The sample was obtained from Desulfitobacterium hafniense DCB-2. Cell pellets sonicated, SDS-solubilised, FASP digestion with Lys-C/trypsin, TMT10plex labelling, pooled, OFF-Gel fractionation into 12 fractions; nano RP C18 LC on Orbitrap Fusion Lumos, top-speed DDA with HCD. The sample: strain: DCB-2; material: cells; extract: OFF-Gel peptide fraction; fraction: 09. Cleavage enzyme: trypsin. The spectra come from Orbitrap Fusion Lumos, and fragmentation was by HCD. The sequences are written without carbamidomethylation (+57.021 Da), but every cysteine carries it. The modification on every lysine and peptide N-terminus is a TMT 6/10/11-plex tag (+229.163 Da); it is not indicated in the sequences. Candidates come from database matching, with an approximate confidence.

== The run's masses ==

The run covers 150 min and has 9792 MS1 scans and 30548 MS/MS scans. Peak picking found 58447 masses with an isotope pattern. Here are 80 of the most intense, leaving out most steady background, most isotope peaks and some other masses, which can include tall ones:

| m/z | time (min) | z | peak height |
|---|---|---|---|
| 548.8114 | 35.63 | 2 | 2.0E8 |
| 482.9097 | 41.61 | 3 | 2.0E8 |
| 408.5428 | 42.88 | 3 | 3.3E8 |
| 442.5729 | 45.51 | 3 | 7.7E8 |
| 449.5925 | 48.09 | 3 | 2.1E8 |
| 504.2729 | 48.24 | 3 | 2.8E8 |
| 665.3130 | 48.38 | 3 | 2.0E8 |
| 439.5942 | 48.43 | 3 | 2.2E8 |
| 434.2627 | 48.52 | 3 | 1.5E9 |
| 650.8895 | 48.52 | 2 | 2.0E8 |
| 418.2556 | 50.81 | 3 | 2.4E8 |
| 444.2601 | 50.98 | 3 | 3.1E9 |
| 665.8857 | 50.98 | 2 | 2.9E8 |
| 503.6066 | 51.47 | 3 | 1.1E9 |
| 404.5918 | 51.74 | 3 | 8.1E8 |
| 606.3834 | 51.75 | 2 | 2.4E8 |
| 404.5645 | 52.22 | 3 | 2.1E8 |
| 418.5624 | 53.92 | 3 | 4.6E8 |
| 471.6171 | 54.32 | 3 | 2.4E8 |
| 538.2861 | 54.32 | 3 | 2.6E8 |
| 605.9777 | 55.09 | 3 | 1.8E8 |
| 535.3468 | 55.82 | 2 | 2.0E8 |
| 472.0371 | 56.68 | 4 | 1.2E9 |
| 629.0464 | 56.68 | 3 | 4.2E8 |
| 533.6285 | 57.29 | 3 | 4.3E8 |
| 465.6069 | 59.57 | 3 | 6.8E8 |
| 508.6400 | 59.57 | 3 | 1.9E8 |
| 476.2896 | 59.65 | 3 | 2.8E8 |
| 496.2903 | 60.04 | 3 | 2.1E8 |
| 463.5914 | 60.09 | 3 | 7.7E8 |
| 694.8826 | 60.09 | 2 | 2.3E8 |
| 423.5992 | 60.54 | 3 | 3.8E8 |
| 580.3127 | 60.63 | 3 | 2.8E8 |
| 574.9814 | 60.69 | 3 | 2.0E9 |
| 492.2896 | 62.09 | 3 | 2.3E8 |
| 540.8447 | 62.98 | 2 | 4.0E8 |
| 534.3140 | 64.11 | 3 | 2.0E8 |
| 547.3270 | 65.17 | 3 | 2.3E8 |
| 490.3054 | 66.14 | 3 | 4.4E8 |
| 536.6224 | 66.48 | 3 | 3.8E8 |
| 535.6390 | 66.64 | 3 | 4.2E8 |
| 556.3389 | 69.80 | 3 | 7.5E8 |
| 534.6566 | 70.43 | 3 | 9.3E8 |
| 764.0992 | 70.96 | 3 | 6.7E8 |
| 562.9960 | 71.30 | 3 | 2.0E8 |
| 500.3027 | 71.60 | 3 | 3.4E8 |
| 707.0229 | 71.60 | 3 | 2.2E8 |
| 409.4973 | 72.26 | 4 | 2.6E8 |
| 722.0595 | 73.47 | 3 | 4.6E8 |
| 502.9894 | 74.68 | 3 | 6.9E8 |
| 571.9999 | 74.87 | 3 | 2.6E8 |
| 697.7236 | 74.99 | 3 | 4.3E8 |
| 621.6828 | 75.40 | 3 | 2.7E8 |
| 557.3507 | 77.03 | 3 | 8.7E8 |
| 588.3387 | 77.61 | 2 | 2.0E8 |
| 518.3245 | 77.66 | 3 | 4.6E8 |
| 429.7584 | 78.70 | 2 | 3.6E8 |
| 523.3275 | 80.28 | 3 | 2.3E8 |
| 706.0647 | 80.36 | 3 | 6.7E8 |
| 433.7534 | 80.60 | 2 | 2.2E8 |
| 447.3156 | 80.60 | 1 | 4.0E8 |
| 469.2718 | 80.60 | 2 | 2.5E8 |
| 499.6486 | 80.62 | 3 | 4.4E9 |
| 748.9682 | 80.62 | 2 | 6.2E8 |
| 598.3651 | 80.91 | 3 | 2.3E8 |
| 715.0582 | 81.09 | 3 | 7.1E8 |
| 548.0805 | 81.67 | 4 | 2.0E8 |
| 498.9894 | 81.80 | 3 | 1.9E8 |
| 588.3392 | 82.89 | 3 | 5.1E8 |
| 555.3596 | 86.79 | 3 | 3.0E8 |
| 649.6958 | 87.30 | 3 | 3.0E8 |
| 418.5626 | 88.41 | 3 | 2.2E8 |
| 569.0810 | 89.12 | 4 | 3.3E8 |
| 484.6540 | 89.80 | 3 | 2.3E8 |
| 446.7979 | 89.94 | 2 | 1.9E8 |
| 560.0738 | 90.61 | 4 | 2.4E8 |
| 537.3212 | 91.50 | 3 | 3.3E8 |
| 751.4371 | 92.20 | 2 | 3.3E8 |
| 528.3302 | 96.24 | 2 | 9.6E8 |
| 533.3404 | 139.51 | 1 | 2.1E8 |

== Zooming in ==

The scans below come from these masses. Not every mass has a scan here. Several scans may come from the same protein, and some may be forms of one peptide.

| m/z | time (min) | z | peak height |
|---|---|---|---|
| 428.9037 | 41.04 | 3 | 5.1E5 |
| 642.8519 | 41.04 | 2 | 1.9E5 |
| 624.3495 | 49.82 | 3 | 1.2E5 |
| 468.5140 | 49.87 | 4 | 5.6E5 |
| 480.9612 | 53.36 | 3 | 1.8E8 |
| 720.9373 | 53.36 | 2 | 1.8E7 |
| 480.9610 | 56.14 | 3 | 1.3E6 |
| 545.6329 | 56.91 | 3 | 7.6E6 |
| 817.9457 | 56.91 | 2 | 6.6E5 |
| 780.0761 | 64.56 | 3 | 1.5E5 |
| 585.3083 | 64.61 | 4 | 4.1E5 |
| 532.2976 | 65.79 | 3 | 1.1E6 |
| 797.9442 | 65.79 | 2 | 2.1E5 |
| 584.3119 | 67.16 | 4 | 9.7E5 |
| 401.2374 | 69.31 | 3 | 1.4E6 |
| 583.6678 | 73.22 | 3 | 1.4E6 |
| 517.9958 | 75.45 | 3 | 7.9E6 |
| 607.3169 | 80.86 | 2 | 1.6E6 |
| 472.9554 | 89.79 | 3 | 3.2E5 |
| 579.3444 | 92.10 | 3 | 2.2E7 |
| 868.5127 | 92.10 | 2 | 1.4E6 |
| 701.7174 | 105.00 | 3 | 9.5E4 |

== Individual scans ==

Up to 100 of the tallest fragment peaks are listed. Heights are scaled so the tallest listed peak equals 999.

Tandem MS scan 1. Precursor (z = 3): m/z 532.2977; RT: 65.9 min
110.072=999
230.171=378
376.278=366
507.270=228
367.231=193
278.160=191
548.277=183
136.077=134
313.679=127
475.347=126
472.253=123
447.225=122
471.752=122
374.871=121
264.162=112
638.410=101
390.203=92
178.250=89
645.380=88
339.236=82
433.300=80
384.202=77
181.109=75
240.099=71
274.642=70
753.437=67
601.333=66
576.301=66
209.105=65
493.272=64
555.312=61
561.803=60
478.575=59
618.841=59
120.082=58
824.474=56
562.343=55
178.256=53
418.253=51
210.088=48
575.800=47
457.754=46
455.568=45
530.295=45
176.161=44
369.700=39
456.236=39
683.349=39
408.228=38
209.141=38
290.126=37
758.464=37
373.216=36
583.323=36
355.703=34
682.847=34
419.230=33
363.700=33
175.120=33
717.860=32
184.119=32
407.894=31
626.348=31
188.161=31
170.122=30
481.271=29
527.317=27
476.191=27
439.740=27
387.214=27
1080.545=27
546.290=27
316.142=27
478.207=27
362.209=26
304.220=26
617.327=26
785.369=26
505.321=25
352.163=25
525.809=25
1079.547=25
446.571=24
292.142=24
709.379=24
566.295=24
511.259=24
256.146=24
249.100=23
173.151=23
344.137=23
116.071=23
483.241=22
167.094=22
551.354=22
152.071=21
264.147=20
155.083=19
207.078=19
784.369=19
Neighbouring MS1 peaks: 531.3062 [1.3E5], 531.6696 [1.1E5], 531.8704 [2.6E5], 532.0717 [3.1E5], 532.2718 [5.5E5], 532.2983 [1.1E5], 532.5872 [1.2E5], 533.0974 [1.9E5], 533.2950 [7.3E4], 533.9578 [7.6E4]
Peak annotations: y(1) +K (376.278), y(2) +G (433.300), y(3) +E (562.343), y(4) +M(ox) (709.379), b(2) +ST (418.253), b(3) +H (555.312), b(3)++ (278.160), b(4) +A (626.348), b(4)++ (313.679), b(5)++ +F (387.214), y(4)-CH4SO (645.380), y(5)-CH4SO (758.464), a(3) (527.317), immonium H (110.072), immonium F (120.082), intact tag (230.171)
First choice: STHAFLM(ox)EGK
Reliability: very high, 99%
Alternative assignments: none

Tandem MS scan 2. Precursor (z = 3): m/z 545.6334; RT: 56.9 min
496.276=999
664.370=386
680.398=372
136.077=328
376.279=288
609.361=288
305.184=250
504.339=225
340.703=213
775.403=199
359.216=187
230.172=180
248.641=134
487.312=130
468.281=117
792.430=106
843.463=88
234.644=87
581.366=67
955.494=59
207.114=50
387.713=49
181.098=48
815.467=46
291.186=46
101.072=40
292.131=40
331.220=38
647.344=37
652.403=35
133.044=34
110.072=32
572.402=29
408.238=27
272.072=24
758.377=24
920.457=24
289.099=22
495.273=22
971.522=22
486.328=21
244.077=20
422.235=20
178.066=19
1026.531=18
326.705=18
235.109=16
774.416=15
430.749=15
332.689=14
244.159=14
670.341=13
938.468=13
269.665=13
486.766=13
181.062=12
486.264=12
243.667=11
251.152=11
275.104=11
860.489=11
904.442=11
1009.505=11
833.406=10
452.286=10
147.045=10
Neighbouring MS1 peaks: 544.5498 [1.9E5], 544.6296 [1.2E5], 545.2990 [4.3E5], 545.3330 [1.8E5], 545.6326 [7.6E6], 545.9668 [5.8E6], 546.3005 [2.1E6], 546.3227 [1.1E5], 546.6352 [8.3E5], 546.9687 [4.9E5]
Peak annotations: y(1) +K (376.279), y(2) +Q (504.339), y(3) +C (664.370), y(3)++ (332.689), y(4) +Q (792.430), y(5) +Y (955.494), y(6) +A (1026.531), b(1) +E (359.216), b(2) +H (496.276), b(2)++ (248.641), b(3) +L (609.361), b(3)++ (305.184), b(4) +A (680.398), b(4)++ (340.703), b(5) +Y (843.463), b(5)++ (422.235), b(6) +Q (971.522), b(6)++ (486.264), y(2)-H2O (486.328), y(2)-NH3 (487.312), y(2)-NH3++ (244.159), y(3)-NH3 (647.344), y(4)-H2O (774.416), y(4)-NH3 (775.403), y(5)-NH3 (938.468), y(6)-NH3 (1009.505), a(1) (331.220), a(2) (468.281), a(3) (581.366), a(4) (652.403), a(5) (815.467), int. AY-CO (207.114), int. AY (235.109), int. HL (251.152), int. QC (289.099), int. YQ (292.131), immonium Q (101.072), immonium H (110.072), immonium C(cam) (133.044), immonium Y (136.077), intact tag (230.172), b(6)++ 13C (486.766)
First choice: EHLAYQCQK
Reliability: very high, 99%
Alternative assignments: none
Looks chimeric with: HTDSYACPVK [z=3] - y(3) (572.402), b(4) (670.341), b(5) (833.406), b(6) (904.442)

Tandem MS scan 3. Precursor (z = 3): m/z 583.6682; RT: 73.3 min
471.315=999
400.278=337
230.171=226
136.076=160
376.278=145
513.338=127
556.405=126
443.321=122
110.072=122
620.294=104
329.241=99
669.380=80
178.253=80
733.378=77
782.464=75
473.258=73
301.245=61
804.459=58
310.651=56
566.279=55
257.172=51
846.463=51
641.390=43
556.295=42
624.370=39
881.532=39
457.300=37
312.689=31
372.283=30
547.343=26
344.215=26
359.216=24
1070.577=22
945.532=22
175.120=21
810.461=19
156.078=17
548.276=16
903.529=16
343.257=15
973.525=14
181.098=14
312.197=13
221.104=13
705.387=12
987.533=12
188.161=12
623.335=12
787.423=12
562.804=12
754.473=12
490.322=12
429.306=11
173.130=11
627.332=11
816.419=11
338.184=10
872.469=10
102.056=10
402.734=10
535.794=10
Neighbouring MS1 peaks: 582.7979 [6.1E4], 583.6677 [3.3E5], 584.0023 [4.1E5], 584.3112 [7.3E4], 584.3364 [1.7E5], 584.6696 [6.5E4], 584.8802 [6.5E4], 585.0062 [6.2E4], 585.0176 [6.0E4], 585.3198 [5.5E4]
Peak annotations: y(1) +K (376.278), y(2) +H (513.338), y(2)++ (257.172), y(3) +Q (641.390), y(4) +Y (804.459), y(4)++ (402.734), y(5) +V (903.529), b(1) +E (359.216), b(2) +N (473.258), b(3) +M(ox) (620.294), b(4) +L (733.378), b(5) +L (846.463), b(6) +V (945.532), y(3)-NH3 (624.370), y(3)-NH3++ (312.689), b(3)-CH4SO (556.295), b(4)-CH4SO (669.380), b(5)-CH4SO (782.464), b(6)-CH4SO (881.532), a(4) (705.387), immonium E (102.056), immonium H (110.072), immonium Y (136.076), intact tag (230.171)
First choice: ENM(ox)LLVYQHK
Reliability: very high, 99%
Alternative assignments: none

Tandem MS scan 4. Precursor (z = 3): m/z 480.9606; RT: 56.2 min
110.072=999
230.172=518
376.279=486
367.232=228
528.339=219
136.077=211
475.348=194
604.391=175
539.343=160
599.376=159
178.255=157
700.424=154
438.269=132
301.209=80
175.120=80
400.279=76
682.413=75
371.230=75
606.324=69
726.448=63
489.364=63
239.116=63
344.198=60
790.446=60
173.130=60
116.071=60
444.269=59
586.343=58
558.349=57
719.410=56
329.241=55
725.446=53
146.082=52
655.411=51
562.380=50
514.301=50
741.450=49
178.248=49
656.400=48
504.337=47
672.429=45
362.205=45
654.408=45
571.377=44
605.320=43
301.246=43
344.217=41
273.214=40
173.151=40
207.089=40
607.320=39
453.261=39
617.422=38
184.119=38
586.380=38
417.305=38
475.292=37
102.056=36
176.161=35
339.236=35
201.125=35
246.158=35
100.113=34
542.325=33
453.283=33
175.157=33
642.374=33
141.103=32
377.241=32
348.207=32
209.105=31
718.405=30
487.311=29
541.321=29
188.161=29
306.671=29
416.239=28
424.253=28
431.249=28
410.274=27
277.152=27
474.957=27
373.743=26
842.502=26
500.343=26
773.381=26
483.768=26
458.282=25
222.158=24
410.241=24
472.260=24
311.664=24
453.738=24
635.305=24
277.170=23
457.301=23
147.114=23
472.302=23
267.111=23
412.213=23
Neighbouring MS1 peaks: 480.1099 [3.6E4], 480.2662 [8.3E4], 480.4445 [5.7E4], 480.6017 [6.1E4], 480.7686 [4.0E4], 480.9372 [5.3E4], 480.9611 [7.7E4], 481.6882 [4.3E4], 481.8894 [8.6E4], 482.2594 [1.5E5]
Peak annotations: y(1) +K (376.279), y(2) +V (475.348), y(3) +E (604.391), y(4) +H (741.450), y(4)++ (371.230), y(5) +T (842.502), b(1) +A (301.209), b(2) +V (400.279), b(3) +Q (528.339), b(4) +A (599.376), b(5) +T (700.424), b(7)++ +HE (483.768), y(3)-H2O (586.380), b(5)-H2O (682.413), b(6)-H2O++ (410.241), a(1) (273.214), a(3) (500.343), a(4) (571.377), a(5) (672.429), prec-H2O+++ (474.957), int. TH (239.116), int. HE (267.111), immonium E (102.056), immonium H (110.072), intact tag (230.172), prec-H2O+++ 13C (475.292)
First choice: AVQATHEVK
Reliability: very high, 99%
Alternative assignments: none

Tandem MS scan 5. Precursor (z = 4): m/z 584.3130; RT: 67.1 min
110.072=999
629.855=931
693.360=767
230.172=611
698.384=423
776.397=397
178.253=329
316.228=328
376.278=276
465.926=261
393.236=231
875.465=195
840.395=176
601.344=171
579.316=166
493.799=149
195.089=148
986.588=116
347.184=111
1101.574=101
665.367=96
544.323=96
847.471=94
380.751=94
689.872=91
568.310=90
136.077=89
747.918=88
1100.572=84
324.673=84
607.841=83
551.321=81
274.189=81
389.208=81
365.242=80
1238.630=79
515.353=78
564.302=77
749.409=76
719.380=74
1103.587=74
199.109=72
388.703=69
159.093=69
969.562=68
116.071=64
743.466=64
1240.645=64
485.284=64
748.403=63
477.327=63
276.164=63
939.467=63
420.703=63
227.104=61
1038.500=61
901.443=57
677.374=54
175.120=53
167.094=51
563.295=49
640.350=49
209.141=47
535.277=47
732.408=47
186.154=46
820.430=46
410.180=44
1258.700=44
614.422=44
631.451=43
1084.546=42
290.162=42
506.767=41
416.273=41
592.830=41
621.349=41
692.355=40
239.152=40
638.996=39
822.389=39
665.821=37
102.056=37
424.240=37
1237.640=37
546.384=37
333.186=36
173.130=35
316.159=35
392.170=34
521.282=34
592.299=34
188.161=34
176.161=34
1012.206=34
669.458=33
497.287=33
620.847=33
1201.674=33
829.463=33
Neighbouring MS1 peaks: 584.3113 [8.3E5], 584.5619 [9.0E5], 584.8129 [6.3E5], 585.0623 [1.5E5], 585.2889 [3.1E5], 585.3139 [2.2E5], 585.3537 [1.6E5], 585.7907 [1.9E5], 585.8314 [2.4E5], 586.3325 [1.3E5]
Peak annotations: y(1) +K (376.278), y(3) +VR (631.451), y(3)++ (316.228), y(4)++ +E (380.751), y(6) +PE (986.588), y(6)++ (493.799), y(7)++ +T (544.323), y(8) +N (1201.674), y(8)++ (601.344), y(9) +G (1258.700), y(9)++ (629.855), y(10)++ +H (698.384), y(10)+++ (465.926), y(11)++ +V (747.918), b(1) +Y (393.236), b(2) +W (579.316), b(3) +N (693.360), b(4) +M(ox) (840.395), b(5) +V (939.467), y(2)-NH3 (515.353), y(3)-NH3 (614.422), y(4)-NH3 (743.466), y(6)-NH3 (969.562), y(6)-NH3++ (485.284), y(8)-NH3++ (592.830), y(9)-H2O++ (620.847), y(10)-NH3++ (689.872), b(4)-CH4SO (776.397), b(4)-H2O (822.389), b(5)-CH4SO (875.465), b(9)-H2O++ (665.821), a(1) (365.242), a(2) (551.321), a(3) (665.367), prec-CH4SO++++ (568.310), int. HG-CO (167.094), int. HG (195.089), int. TP (199.109), int. PE (227.104), int. HGNT (410.180), immonium E (102.056), immonium H (110.072), immonium Y (136.077), immonium W (159.093), intact tag (230.172), y(9)-H2O++ 13C (621.349)
First choice: YWNM(ox)VHGNTPEEVRK
Reliability: very high, 99%
Alternative assignments: none

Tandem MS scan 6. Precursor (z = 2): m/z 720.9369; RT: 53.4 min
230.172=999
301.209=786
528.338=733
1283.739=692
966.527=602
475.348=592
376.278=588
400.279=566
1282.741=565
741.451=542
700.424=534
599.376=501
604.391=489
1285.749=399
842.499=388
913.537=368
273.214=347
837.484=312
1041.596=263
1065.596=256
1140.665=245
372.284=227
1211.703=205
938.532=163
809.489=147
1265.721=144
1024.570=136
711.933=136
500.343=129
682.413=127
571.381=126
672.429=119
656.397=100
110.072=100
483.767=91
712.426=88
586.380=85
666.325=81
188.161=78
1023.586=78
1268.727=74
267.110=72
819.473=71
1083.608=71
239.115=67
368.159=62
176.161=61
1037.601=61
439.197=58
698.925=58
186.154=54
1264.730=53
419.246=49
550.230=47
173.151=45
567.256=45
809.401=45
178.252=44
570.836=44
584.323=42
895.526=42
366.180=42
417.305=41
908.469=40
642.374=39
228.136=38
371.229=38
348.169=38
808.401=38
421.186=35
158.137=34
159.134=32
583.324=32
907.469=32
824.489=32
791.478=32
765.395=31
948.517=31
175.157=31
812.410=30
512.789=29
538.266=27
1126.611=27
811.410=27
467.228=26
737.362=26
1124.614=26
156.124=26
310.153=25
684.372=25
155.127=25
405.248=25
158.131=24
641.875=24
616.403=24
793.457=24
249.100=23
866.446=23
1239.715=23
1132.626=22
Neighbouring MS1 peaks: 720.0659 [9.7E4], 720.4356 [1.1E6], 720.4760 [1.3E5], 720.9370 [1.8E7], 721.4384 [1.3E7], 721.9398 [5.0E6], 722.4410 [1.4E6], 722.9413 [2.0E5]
Same neutral mass as scan 4, at another charge, but 3 min earlier. Recurring here: scan 4's b(5), b(7)++, y(1), y(2), y(3), y(4), y(4)++ and y(5).
Peak annotations: y(1) +K (376.278), y(2) +V (475.348), y(3) +E (604.391), y(4) +H (741.451), y(4)++ (371.229), y(5) +T (842.499), y(6) +A (913.537), y(7) +Q (1041.596), y(8) +V (1140.665), y(8)++ (570.836), b(1) +A (301.209), b(2) +V (400.279), b(3) +Q (528.338), b(4) +A (599.376), b(5) +T (700.424), b(6) +H (837.484), b(6)++ (419.246), b(7) +E (966.527), b(7)++ (483.767), b(8) +V (1065.596), y(3)-H2O (586.380), y(5)-H2O (824.489), y(6)-H2O (895.526), y(7)-H2O (1023.586), y(7)-NH3 (1024.570), y(7)-NH3++ (512.789), b(5)-H2O (682.413), b(6)-H2O (819.473), b(7)-H2O (948.517), a(1) (273.214), a(2) (372.284), a(3) (500.343), a(4) (571.381), a(5) (672.429), a(6) (809.489), a(7) (938.532), a(8) (1037.601), prec-H2O++ (711.933), prec-NH3++ (712.426), int. VQ (228.136), int. TH (239.115), int. HE-H2O (249.100), int. HE (267.110), int. ATH (310.153), int. HEV-H2O (348.169), int. HEV (366.180), int. THE (368.159), int. ATHE (439.197), int. THEV (467.228), immonium H (110.072), intact tag (230.172)
First choice: AVQATHEVK
Reliability: very high, 99%
Alternative assignments: none

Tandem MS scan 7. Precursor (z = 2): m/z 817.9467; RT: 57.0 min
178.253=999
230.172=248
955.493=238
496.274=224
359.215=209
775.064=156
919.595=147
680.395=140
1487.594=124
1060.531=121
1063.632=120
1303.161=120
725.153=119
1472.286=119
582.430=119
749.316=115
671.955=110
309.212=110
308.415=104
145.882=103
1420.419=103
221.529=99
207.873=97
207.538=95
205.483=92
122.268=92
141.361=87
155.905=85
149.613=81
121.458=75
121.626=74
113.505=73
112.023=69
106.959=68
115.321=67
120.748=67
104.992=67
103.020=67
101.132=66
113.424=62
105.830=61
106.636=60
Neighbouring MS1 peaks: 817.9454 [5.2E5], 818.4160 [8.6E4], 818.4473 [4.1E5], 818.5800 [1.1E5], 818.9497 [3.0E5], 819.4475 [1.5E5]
The same neutral mass as scan 2, in a different charge state and at about the same time. The peaks in common include scan 2's b(1), b(2), b(4) and y(5).
Peak annotations: y(5) (955.493), b(1) +E (359.215), b(2) +H (496.274), b(4) +LA (680.395), intact tag (230.172)
First choice: EHLAYQCQK
Reliability: high, 90%
Alternative assignments: none

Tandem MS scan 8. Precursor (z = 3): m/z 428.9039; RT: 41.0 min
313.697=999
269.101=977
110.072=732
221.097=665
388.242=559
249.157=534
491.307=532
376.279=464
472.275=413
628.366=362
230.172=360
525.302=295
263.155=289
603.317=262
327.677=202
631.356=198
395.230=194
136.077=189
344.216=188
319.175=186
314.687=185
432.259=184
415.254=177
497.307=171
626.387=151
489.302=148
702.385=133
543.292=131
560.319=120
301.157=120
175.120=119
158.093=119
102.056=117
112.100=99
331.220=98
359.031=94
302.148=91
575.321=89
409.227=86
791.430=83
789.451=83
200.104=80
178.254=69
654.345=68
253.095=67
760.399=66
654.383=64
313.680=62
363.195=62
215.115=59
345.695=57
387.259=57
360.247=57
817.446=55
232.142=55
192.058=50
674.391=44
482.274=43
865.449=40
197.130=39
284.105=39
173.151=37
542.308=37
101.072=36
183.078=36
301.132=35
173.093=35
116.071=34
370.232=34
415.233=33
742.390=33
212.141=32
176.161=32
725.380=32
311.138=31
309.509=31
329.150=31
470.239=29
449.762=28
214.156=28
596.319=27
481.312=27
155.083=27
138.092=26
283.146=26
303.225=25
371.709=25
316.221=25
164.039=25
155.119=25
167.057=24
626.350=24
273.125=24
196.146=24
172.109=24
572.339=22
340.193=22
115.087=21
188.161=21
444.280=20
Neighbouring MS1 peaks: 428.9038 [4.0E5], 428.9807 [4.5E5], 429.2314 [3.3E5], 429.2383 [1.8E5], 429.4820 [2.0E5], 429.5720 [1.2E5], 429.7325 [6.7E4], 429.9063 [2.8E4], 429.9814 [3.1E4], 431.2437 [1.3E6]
Peak annotations: y(1) +R (175.120), y(2) +G (232.142), y(3) +S (319.175), y(4) +L (432.259), y(5) +Q (560.319), y(6) +A (631.356), y(7) +E (760.399), b(1) +T (331.220), b(2) +G (388.242), b(3) +H (525.302), b(3)++ (263.155), b(4) +E (654.345), b(4)++ (327.677), b(5) +A (725.380), b(5)++ (363.195), y(1)-NH3 (158.093), y(2)-NH3 (215.115), y(3)-NH3 (302.148), y(4)-NH3 (415.233), y(5)-H2O (542.308), y(5)-NH3 (543.292), y(7)-H2O (742.390), b(2)-H2O (370.232), a(1) (303.225), a(2) (360.247), a(3) (497.307), a(4) (626.350), int. EAQ-H2O (311.138), int. EAQ (329.150), immonium Q (101.072), immonium E (102.056), immonium H (110.072), intact tag (230.172)
First choice: TGHEAQLSGR
Reliability: very high, 99%
Alternative assignments: none

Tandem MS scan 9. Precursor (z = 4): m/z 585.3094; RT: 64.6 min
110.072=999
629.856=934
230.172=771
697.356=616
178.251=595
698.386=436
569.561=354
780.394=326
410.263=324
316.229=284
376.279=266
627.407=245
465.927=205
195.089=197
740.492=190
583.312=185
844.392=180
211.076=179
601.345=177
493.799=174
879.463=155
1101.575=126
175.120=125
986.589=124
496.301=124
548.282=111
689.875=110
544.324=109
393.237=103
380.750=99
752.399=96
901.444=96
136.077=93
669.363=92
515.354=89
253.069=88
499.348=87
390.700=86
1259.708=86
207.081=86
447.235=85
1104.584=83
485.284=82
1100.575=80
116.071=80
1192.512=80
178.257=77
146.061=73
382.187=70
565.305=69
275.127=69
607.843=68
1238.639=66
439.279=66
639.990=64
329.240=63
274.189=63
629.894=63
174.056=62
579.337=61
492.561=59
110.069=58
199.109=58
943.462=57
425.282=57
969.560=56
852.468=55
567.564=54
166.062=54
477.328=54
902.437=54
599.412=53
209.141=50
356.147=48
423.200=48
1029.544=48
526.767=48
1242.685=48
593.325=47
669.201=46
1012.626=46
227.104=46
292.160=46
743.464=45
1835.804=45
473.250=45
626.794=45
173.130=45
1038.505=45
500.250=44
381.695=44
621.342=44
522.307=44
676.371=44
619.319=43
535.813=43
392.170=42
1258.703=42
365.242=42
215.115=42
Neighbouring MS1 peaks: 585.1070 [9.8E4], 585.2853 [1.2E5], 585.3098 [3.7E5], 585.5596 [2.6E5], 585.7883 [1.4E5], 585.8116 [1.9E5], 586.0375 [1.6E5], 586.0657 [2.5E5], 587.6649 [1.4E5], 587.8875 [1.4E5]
Compared with scan 5, the neutral mass is about 3.99 Da heavier. The peaks in common include scan 5's y(6), y(6)++, y(7)++, y(8)++, y(9), y(9)++, y(10)++ and y(10)+++. Shifted by that mass: that scan's b(2) to 583.312, b(3) to 697.356, b(4) to 844.392, b(5) to 943.462.
Peak annotations: y(1) +K (376.279), y(3)++ +VR (316.229), y(4)++ +E (380.750), y(6) +PE (986.589), y(6)++ (493.799), y(7)++ +T (544.324), y(8)++ +N (601.345), y(9) +G (1258.703), y(9)++ (629.856), y(10)++ +H (698.386), y(10)+++ (465.927), b(1) +Y (393.237), b(2) +W(kyn) (583.312), b(3) +N (697.356), b(4) +M(ox) (844.392), b(5) +V (943.462), y(2)-NH3 (515.354), y(4)-NH3 (743.464), y(6)-NH3 (969.560), y(6)-NH3++ (485.284), y(7)-NH3++ (535.813), y(9)-NH3++ (621.342), y(10)-NH3++ (689.875), b(2)-H2O (565.305), b(4)-CH4SO (780.394), b(5)-CH4SO (879.463), a(1) (365.242), a(3) (669.363), int. HG (195.089), int. TP (199.109), int. PE (227.104), int. PEE (356.147), immonium H (110.072), immonium Y (136.077), intact tag (230.172)
First choice: YW(kyn)NM(ox)VHGNTPEEVRK
Reliability: high, 90%
Alternative assignments: none

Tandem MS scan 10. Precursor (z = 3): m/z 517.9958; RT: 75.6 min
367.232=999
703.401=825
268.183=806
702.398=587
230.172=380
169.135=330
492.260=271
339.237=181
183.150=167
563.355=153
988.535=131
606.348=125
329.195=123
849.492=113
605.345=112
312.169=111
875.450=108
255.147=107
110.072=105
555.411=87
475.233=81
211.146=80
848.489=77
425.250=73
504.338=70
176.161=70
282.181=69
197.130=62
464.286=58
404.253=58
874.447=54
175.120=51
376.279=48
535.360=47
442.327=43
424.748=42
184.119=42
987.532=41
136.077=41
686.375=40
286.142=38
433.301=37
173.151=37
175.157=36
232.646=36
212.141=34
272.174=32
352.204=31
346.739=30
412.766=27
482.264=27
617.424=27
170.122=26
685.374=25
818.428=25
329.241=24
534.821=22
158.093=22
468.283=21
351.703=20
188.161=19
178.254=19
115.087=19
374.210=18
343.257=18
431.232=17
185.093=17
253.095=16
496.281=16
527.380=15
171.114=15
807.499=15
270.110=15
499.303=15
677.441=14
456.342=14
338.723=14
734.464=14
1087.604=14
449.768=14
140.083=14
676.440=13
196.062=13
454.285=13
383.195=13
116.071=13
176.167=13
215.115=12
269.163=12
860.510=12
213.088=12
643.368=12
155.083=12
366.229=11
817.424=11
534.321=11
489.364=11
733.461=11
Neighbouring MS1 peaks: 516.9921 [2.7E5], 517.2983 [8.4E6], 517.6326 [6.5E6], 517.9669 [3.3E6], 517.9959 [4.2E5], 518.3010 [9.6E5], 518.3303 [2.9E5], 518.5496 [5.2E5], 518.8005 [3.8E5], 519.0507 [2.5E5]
Peak annotations: y(1) +K (376.279), y(2) +G (433.301), y(3) +A (504.338), y(4) +I (617.424), y(6) +DQ (860.510), b(1) +V (329.241), b(2) +I (442.327), b(3) +L (555.411), b(4)++ +H (346.739), b(5) +D (807.499), b(5)++ (404.253), b(6)++ +Q (468.283), immonium H (110.072), intact tag (230.172)
First choice: VILHDQIAGK
Reliability: high, 90%
Alternative assignments: none
Looks chimeric with: HPVLGDPLYGPR [z=3] - y(1) (175.120), y(2) (272.174), y(3) (329.195), b(2) (464.286), y(4) (492.260), b(3) (563.355), y(5) (605.345), b(4) (676.440), y(6) (702.398), b(5) (733.461), y(7) (817.424), b(6) (848.489), y(8) (874.447), y(9) (987.532)

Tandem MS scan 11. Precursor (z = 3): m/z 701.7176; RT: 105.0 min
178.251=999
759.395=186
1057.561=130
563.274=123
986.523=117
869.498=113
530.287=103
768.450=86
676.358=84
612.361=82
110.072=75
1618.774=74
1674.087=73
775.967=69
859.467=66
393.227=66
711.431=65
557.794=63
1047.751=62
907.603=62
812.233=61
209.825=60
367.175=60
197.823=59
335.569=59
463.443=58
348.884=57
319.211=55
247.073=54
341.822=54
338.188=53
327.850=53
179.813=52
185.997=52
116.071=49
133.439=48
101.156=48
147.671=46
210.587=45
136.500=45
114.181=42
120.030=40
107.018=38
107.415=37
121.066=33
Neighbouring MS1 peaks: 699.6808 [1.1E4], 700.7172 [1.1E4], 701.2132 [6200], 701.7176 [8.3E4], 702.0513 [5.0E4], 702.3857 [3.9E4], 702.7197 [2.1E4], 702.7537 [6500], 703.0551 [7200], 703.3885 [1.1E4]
Peak annotations: y(3) +FAR (393.227), y(4) +H (530.287), y(6) +TQ (759.395), y(8) +QV (986.523), y(9) +A (1057.561), b(3) +M(ox)GE (563.274), b(4) +L (676.358), b(4)-CH4SO (612.361), b(5)-CH4SO (711.431), b(6)-CH4SO (768.450), b(7)-CH4SO (869.498), int. TQH (367.175), immonium H (110.072)
First choice: M(ox)GELVGTLAQVTQHFAR
Reliability: high, 90%
Alternative assignments: none

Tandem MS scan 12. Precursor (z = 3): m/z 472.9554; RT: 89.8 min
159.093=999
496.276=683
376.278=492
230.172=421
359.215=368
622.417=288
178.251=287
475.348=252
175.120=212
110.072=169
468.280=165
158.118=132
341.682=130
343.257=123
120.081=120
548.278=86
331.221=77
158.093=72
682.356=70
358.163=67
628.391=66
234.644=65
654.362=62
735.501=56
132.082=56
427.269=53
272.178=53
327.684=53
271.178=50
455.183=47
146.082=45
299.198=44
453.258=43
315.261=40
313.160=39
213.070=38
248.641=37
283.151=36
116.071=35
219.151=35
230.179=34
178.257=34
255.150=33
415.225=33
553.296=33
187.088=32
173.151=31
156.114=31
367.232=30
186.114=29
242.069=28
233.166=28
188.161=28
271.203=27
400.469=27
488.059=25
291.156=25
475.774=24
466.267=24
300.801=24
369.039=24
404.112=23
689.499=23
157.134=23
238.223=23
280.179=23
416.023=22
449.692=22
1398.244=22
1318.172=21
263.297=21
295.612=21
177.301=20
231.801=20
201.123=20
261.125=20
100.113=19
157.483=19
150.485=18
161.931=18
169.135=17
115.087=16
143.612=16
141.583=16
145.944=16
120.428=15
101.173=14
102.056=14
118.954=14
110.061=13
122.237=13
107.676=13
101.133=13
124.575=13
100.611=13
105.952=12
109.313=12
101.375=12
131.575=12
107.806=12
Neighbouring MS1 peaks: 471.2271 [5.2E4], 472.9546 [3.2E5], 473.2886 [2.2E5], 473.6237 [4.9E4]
Peak annotations: y(1) +K (376.278), y(2) +V (475.348), y(3) +F (622.417), y(4) +L (735.501), b(1) +E (359.215), b(2) +H (496.276), b(2)++ (248.641), b(3) +W (682.356), b(3)++ (341.682), a(1) (331.221), a(2) (468.280), a(3) (654.362), immonium E (102.056), immonium H (110.072), immonium F (120.081), immonium W (159.093), intact tag (230.172)
First choice: EHWLFVK
Reliability: high, 95%
Alternative assignments: none

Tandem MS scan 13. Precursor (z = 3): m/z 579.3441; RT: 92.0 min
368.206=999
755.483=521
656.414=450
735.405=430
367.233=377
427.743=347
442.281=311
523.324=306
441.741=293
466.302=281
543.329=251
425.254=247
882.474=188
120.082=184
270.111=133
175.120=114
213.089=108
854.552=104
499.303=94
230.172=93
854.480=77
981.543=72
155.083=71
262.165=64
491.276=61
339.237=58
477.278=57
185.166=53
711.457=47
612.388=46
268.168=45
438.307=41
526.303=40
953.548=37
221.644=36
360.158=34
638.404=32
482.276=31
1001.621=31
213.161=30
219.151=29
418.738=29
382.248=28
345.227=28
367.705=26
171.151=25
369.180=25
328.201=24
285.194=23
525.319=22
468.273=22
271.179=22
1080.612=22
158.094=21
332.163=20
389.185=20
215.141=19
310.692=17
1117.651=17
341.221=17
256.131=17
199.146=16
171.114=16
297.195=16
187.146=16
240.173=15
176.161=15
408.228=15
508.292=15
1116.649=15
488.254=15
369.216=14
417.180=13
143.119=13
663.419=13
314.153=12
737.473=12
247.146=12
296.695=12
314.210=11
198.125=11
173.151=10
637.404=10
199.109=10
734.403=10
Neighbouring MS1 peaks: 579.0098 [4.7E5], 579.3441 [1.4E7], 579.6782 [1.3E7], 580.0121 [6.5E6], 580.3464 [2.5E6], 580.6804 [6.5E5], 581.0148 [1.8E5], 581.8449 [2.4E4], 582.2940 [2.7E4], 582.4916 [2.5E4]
Peak annotations: y(1) +R (175.120), y(3) +GI (345.227), y(4) +P (442.281), y(4)++ (221.644), y(5) +T (543.329), y(6) +I (656.414), y(7) +V (755.483), y(8) +V (854.552), y(9) +F (1001.621), y(10) +D (1116.649), b(1) +H (367.233), b(2) +V (466.302), b(3) +G (523.324), b(3)++ (262.165), b(4)++ +P (310.692), b(5) +D (735.405), b(5)++ (368.206), b(6) +F (882.474), b(6)++ (441.741), b(7) +V (981.543), b(7)++ (491.276), b(8) +V (1080.612), y(1)-NH3 (158.094), y(2)-NH3 (271.179), y(3)-NH3 (328.201), y(4)-NH3 (425.254), y(5)-H2O (525.319), y(5)-NH3 (526.303), y(6)-H2O (638.404), y(7)-H2O (737.473), a(1) (339.237), a(2) (438.307), a(6) (854.480), a(7) (953.548), int. GI-CO (143.119), int. GP (155.083), int. GI (171.114), int. VV-CO (171.151), int. VI-CO (185.166), int. IT-CO (187.146), int. TP (199.109), int. VV (199.146), int. PD (213.089), int. VI (213.161), int. IT (215.141), int. FV-CO (219.151), int. FV (247.146), int. TPG (256.131), int. PGI (268.168), int. GPD (270.111), int. VIT (314.210), int. PDF (360.158), int. VGPD (369.180), int. ITPG (369.216), int. GPDF (417.180), immonium F (120.082), intact tag (230.172), y(10) 13C (1117.651)
First choice: HVGPDFVVITPGIR
Reliability: very high, 99%
Alternative assignments: none

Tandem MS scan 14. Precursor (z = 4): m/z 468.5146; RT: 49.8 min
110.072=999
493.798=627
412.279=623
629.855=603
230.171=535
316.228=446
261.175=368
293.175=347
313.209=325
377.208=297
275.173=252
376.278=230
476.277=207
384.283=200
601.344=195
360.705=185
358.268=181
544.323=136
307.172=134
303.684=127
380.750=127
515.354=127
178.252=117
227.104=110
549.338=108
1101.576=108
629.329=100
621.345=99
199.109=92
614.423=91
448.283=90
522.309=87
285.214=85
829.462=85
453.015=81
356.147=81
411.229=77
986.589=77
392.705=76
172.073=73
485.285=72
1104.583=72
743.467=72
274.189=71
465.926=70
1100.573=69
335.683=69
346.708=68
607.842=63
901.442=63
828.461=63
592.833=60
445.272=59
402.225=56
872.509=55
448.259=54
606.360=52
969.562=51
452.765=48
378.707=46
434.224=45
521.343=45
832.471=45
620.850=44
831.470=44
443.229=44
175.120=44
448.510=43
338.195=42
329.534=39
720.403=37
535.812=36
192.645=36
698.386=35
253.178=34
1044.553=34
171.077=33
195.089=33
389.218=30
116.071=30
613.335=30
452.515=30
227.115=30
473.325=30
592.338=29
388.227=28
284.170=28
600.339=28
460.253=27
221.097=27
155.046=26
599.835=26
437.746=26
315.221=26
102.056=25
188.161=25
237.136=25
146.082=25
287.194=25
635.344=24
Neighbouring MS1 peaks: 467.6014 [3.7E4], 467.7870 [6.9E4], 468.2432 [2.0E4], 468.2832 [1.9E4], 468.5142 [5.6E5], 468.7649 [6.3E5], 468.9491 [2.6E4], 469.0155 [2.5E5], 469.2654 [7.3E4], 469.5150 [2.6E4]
Compared with scan 5, this peptide measures about 463.19 Da lighter. Recurring here: scan 5's y(4)++, y(6), y(6)++, y(7)++, y(8)++, y(9)++, y(10)++ and y(10)+++. Moved by the same mass: scan 5's b(4) to 377.208 (b(1) here), b(5) to 476.277 (b(2) here).
Peak annotations: y(1) +K (376.278), y(3)++ +VR (316.228), y(4)++ +E (380.750), y(5)++ +E (445.272), y(6) +P (986.589), y(6)++ (493.798), y(6)+++ (329.534), y(7)++ +T (544.323), y(8)++ +N (601.344), y(9)++ +G (629.855), y(10)++ +H (698.386), y(10)+++ (465.926), b(1) +M(ox) (377.208), b(2) +V (476.277), b(3) +H (613.335), b(3)++ (307.172), b(4)++ +G (335.683), b(5)++ +N (392.705), b(6)++ +T (443.229), y(1)-H2O (358.268), y(2)-NH3 (515.354), y(3)-NH3 (614.423), y(4)-NH3 (743.467), y(5)-NH3 (872.509), y(6)-NH3 (969.562), y(6)-NH3++ (485.285), y(7)-NH3++ (535.812), y(8)-H2O++ (592.338), y(8)-NH3++ (592.833), y(9)-H2O++ (620.850), y(9)-NH3++ (621.345), b(2)-CH4SO (412.279), b(3)-CH4SO (549.338), b(4)-CH4SO (606.360), b(5)-CH4SO (720.403), b(6)-H2O++ (434.224), a(2) (448.283), prec-CH4SO++++ (452.515), int. GN (172.073), int. HG (195.089), int. TP (199.109), int. PE (227.104), int. VH (237.136), int. PEE (356.147), immonium E (102.056), immonium H (110.072), intact tag (230.171), prec-CH4SO++++ 13C (452.765), prec-CH4SO++++ 13C2 (453.015)
First choice: M(ox)VHGNTPEEVRK
Reliability: very high, 99%
Alternative assignments: none

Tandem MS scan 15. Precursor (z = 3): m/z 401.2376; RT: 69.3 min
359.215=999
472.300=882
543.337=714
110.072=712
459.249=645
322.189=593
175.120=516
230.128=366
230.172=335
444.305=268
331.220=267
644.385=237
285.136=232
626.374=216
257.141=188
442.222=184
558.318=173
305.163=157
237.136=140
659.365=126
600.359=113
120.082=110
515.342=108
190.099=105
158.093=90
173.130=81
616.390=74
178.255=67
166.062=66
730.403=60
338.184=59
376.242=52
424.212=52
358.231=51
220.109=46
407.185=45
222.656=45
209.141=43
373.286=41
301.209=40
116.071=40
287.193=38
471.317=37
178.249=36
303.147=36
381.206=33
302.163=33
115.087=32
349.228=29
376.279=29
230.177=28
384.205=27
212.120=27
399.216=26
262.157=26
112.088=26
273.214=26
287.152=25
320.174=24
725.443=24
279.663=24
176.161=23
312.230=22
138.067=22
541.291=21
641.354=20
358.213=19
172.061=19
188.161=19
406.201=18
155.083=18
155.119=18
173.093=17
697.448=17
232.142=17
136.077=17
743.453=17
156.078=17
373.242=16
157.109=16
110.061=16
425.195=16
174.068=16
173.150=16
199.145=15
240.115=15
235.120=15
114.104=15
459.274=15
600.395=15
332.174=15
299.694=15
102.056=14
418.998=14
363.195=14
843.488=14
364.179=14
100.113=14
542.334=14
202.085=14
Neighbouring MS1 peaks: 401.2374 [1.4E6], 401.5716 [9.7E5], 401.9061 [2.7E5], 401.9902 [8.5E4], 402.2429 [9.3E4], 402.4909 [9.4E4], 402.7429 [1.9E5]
Peak annotations: y(1) +R (175.120), y(2) +F (322.189), y(3) +H (459.249), y(3)++ (230.128), y(4) +V (558.318), y(4)++ (279.663), y(5) +T (659.365), y(6) +A (730.403), y(7) +I (843.488), b(1) +E (359.215), b(2) +I (472.300), b(3) +A (543.337), b(4) +T (644.385), b(5) +V (743.453), y(1)-H2O (157.109), y(1)-NH3 (158.093), y(2)-NH3 (305.163), y(3)-NH3 (442.222), y(4)-NH3 (541.291), y(5)-H2O (641.354), b(4)-H2O (626.374), b(5)-H2O (725.443), a(1) (331.220), a(2) (444.305), a(3) (515.342), a(4) (616.390), int. AT-H2O (155.083), int. AT (173.093), int. VH-CO (209.141), int. VH (237.136), int. HF-CO (257.141), int. HF (285.136), int. TVH-H2O (320.174), int. TVH (338.184), int. VHF (384.205), immonium E (102.056), immonium H (110.072), immonium R-NH3 (112.088), immonium F (120.082), intact tag (230.172)
First choice: EIATVHFR
Reliability: very high, 99%
Alternative assignments: none

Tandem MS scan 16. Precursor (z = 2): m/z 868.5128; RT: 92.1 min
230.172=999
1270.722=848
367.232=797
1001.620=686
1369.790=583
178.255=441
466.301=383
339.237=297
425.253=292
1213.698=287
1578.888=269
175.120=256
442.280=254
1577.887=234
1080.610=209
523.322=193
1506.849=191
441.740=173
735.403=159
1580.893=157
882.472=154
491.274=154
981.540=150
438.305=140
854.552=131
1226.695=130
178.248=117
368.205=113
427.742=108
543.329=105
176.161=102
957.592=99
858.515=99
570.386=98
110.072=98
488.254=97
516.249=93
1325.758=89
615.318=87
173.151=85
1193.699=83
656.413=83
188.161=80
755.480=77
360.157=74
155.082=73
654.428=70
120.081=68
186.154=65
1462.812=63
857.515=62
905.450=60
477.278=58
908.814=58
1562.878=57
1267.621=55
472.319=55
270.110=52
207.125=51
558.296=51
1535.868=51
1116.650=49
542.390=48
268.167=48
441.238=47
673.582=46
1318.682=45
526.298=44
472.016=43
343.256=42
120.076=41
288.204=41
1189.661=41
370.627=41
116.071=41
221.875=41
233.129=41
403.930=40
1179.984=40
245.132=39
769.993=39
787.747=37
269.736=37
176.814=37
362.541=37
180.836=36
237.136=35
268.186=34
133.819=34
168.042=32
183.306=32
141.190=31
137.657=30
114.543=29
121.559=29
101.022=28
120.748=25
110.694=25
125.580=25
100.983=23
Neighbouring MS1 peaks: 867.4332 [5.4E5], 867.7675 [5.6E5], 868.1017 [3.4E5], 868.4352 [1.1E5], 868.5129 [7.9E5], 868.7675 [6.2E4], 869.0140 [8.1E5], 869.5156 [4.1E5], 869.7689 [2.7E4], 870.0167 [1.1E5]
The same neutral mass as scan 13, in a different charge state and at about the same time. Shared peaks include that scan's y(1), y(4), y(5), y(6), y(7), y(8), y(9) and y(10).
Peak annotations: y(1) +R (175.120), y(2) +I (288.204), y(4) +PG (442.280), y(5) +T (543.329), y(6) +I (656.413), y(7) +V (755.480), y(8) +V (854.552), y(9) +F (1001.620), y(10) +D (1116.650), y(11) +P (1213.698), y(12) +G (1270.722), y(13) +V (1369.790), b(1) +H (367.232), b(2) +V (466.301), b(3) +G (523.322), b(5) +PD (735.403), b(6) +F (882.472), b(7) +V (981.540), b(7)++ (491.274), b(8) +V (1080.610), b(9) +I (1193.699), y(4)-NH3 (425.253), y(5)-NH3 (526.298), a(1) (339.237), a(2) (438.305), int. GP (155.082), int. PGI (268.167), int. GPD (270.110), int. PDF (360.157), int. PDFVV (558.296), immonium H (110.072), immonium F (120.081), intact tag (230.172)
First choice: HVGPDFVVITPGIR
Reliability: very high, 99%
Alternative assignments: none

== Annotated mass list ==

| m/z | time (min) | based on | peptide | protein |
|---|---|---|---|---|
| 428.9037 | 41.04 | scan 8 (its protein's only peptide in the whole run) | TGHEAQLSGR | EamA domain-containing protein (B8FRT8) (rests on one peptide) |
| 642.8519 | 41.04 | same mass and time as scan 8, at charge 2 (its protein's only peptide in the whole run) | TGHEAQLSGR | EamA domain-containing protein (B8FRT8) (rests on one peptide) |
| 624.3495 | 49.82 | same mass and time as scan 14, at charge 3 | M(ox)VHGNTPEEVRK | NADPH-dependent FMN reductase (B8FVA6) |
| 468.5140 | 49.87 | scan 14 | M(ox)VHGNTPEEVRK | NADPH-dependent FMN reductase (B8FVA6) |
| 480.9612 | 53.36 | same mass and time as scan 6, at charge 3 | AVQATHEVK | pyrF |
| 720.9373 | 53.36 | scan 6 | AVQATHEVK | pyrF |
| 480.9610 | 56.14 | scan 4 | AVQATHEVK | pyrF |
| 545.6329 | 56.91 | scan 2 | EHLAYQCQK | DNA-directed DNA polymerase (B8FY14) |
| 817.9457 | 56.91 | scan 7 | EHLAYQCQK | DNA-directed DNA polymerase (B8FY14) |
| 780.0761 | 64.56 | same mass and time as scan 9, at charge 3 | YW(kyn)NM(ox)VHGNTPEEVRK | NADPH-dependent FMN reductase (B8FVA6) |
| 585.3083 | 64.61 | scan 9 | YW(kyn)NM(ox)VHGNTPEEVRK | NADPH-dependent FMN reductase (B8FVA6) |
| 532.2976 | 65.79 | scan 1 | STHAFLM(ox)EGK | DNA-directed DNA polymerase (B8FY14) |
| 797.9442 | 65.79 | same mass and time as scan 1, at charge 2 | STHAFLM(ox)EGK | DNA-directed DNA polymerase (B8FY14) |
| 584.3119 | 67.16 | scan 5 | YWNM(ox)VHGNTPEEVRK | NADPH-dependent FMN reductase (B8FVA6) |
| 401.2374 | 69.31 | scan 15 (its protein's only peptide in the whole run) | EIATVHFR | Cell divisionFtsK/SpoIIIE (B8G093) (rests on one peptide) |
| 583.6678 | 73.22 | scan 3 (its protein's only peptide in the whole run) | ENM(ox)LLVYQHK | Uroporphyrinogen decarboxylase (URO-D) domain-containing protein (B8FQI1) (rests on one peptide) |
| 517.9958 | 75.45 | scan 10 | VILHDQIAGK | addA |
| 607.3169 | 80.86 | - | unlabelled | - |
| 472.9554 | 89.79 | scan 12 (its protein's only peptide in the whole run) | EHWLFVK | Transcriptional regulator domain protein (B8FZ91) (rests on one peptide) |
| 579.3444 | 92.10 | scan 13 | HVGPDFVVITPGIR | pyrF |
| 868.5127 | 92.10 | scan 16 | HVGPDFVVITPGIR | pyrF |
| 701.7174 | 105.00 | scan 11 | M(ox)GELVGTLAQVTQHFAR | addA |

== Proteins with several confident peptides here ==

- Scans 1, 2 and 7: 2 peptides of DNA-directed DNA polymerase (Dhaf_0050, B8FY14). These scans cover residues 309-317 and 455-464 of its 554 residues.
- Scans 4, 6, 13 and 16: 2 peptides of Orotidine 5'-phosphate decarboxylase (pyrF, B8FT07). These scans cover residues 107-115 and 182-195 of its 242 residues.
- Scans 5, 9 and 14: 2 peptides of NADPH-dependent FMN reductase (Dhaf_2588, B8FVA6). These scans cover residues 151-165 of its 210 residues.
- Scans 10 and 11: 2 peptides of ATP-dependent helicase/nuclease subunit A (addA, B8FXD7). These scans cover residues 347-363 and 1041-1050 of its 1392 residues.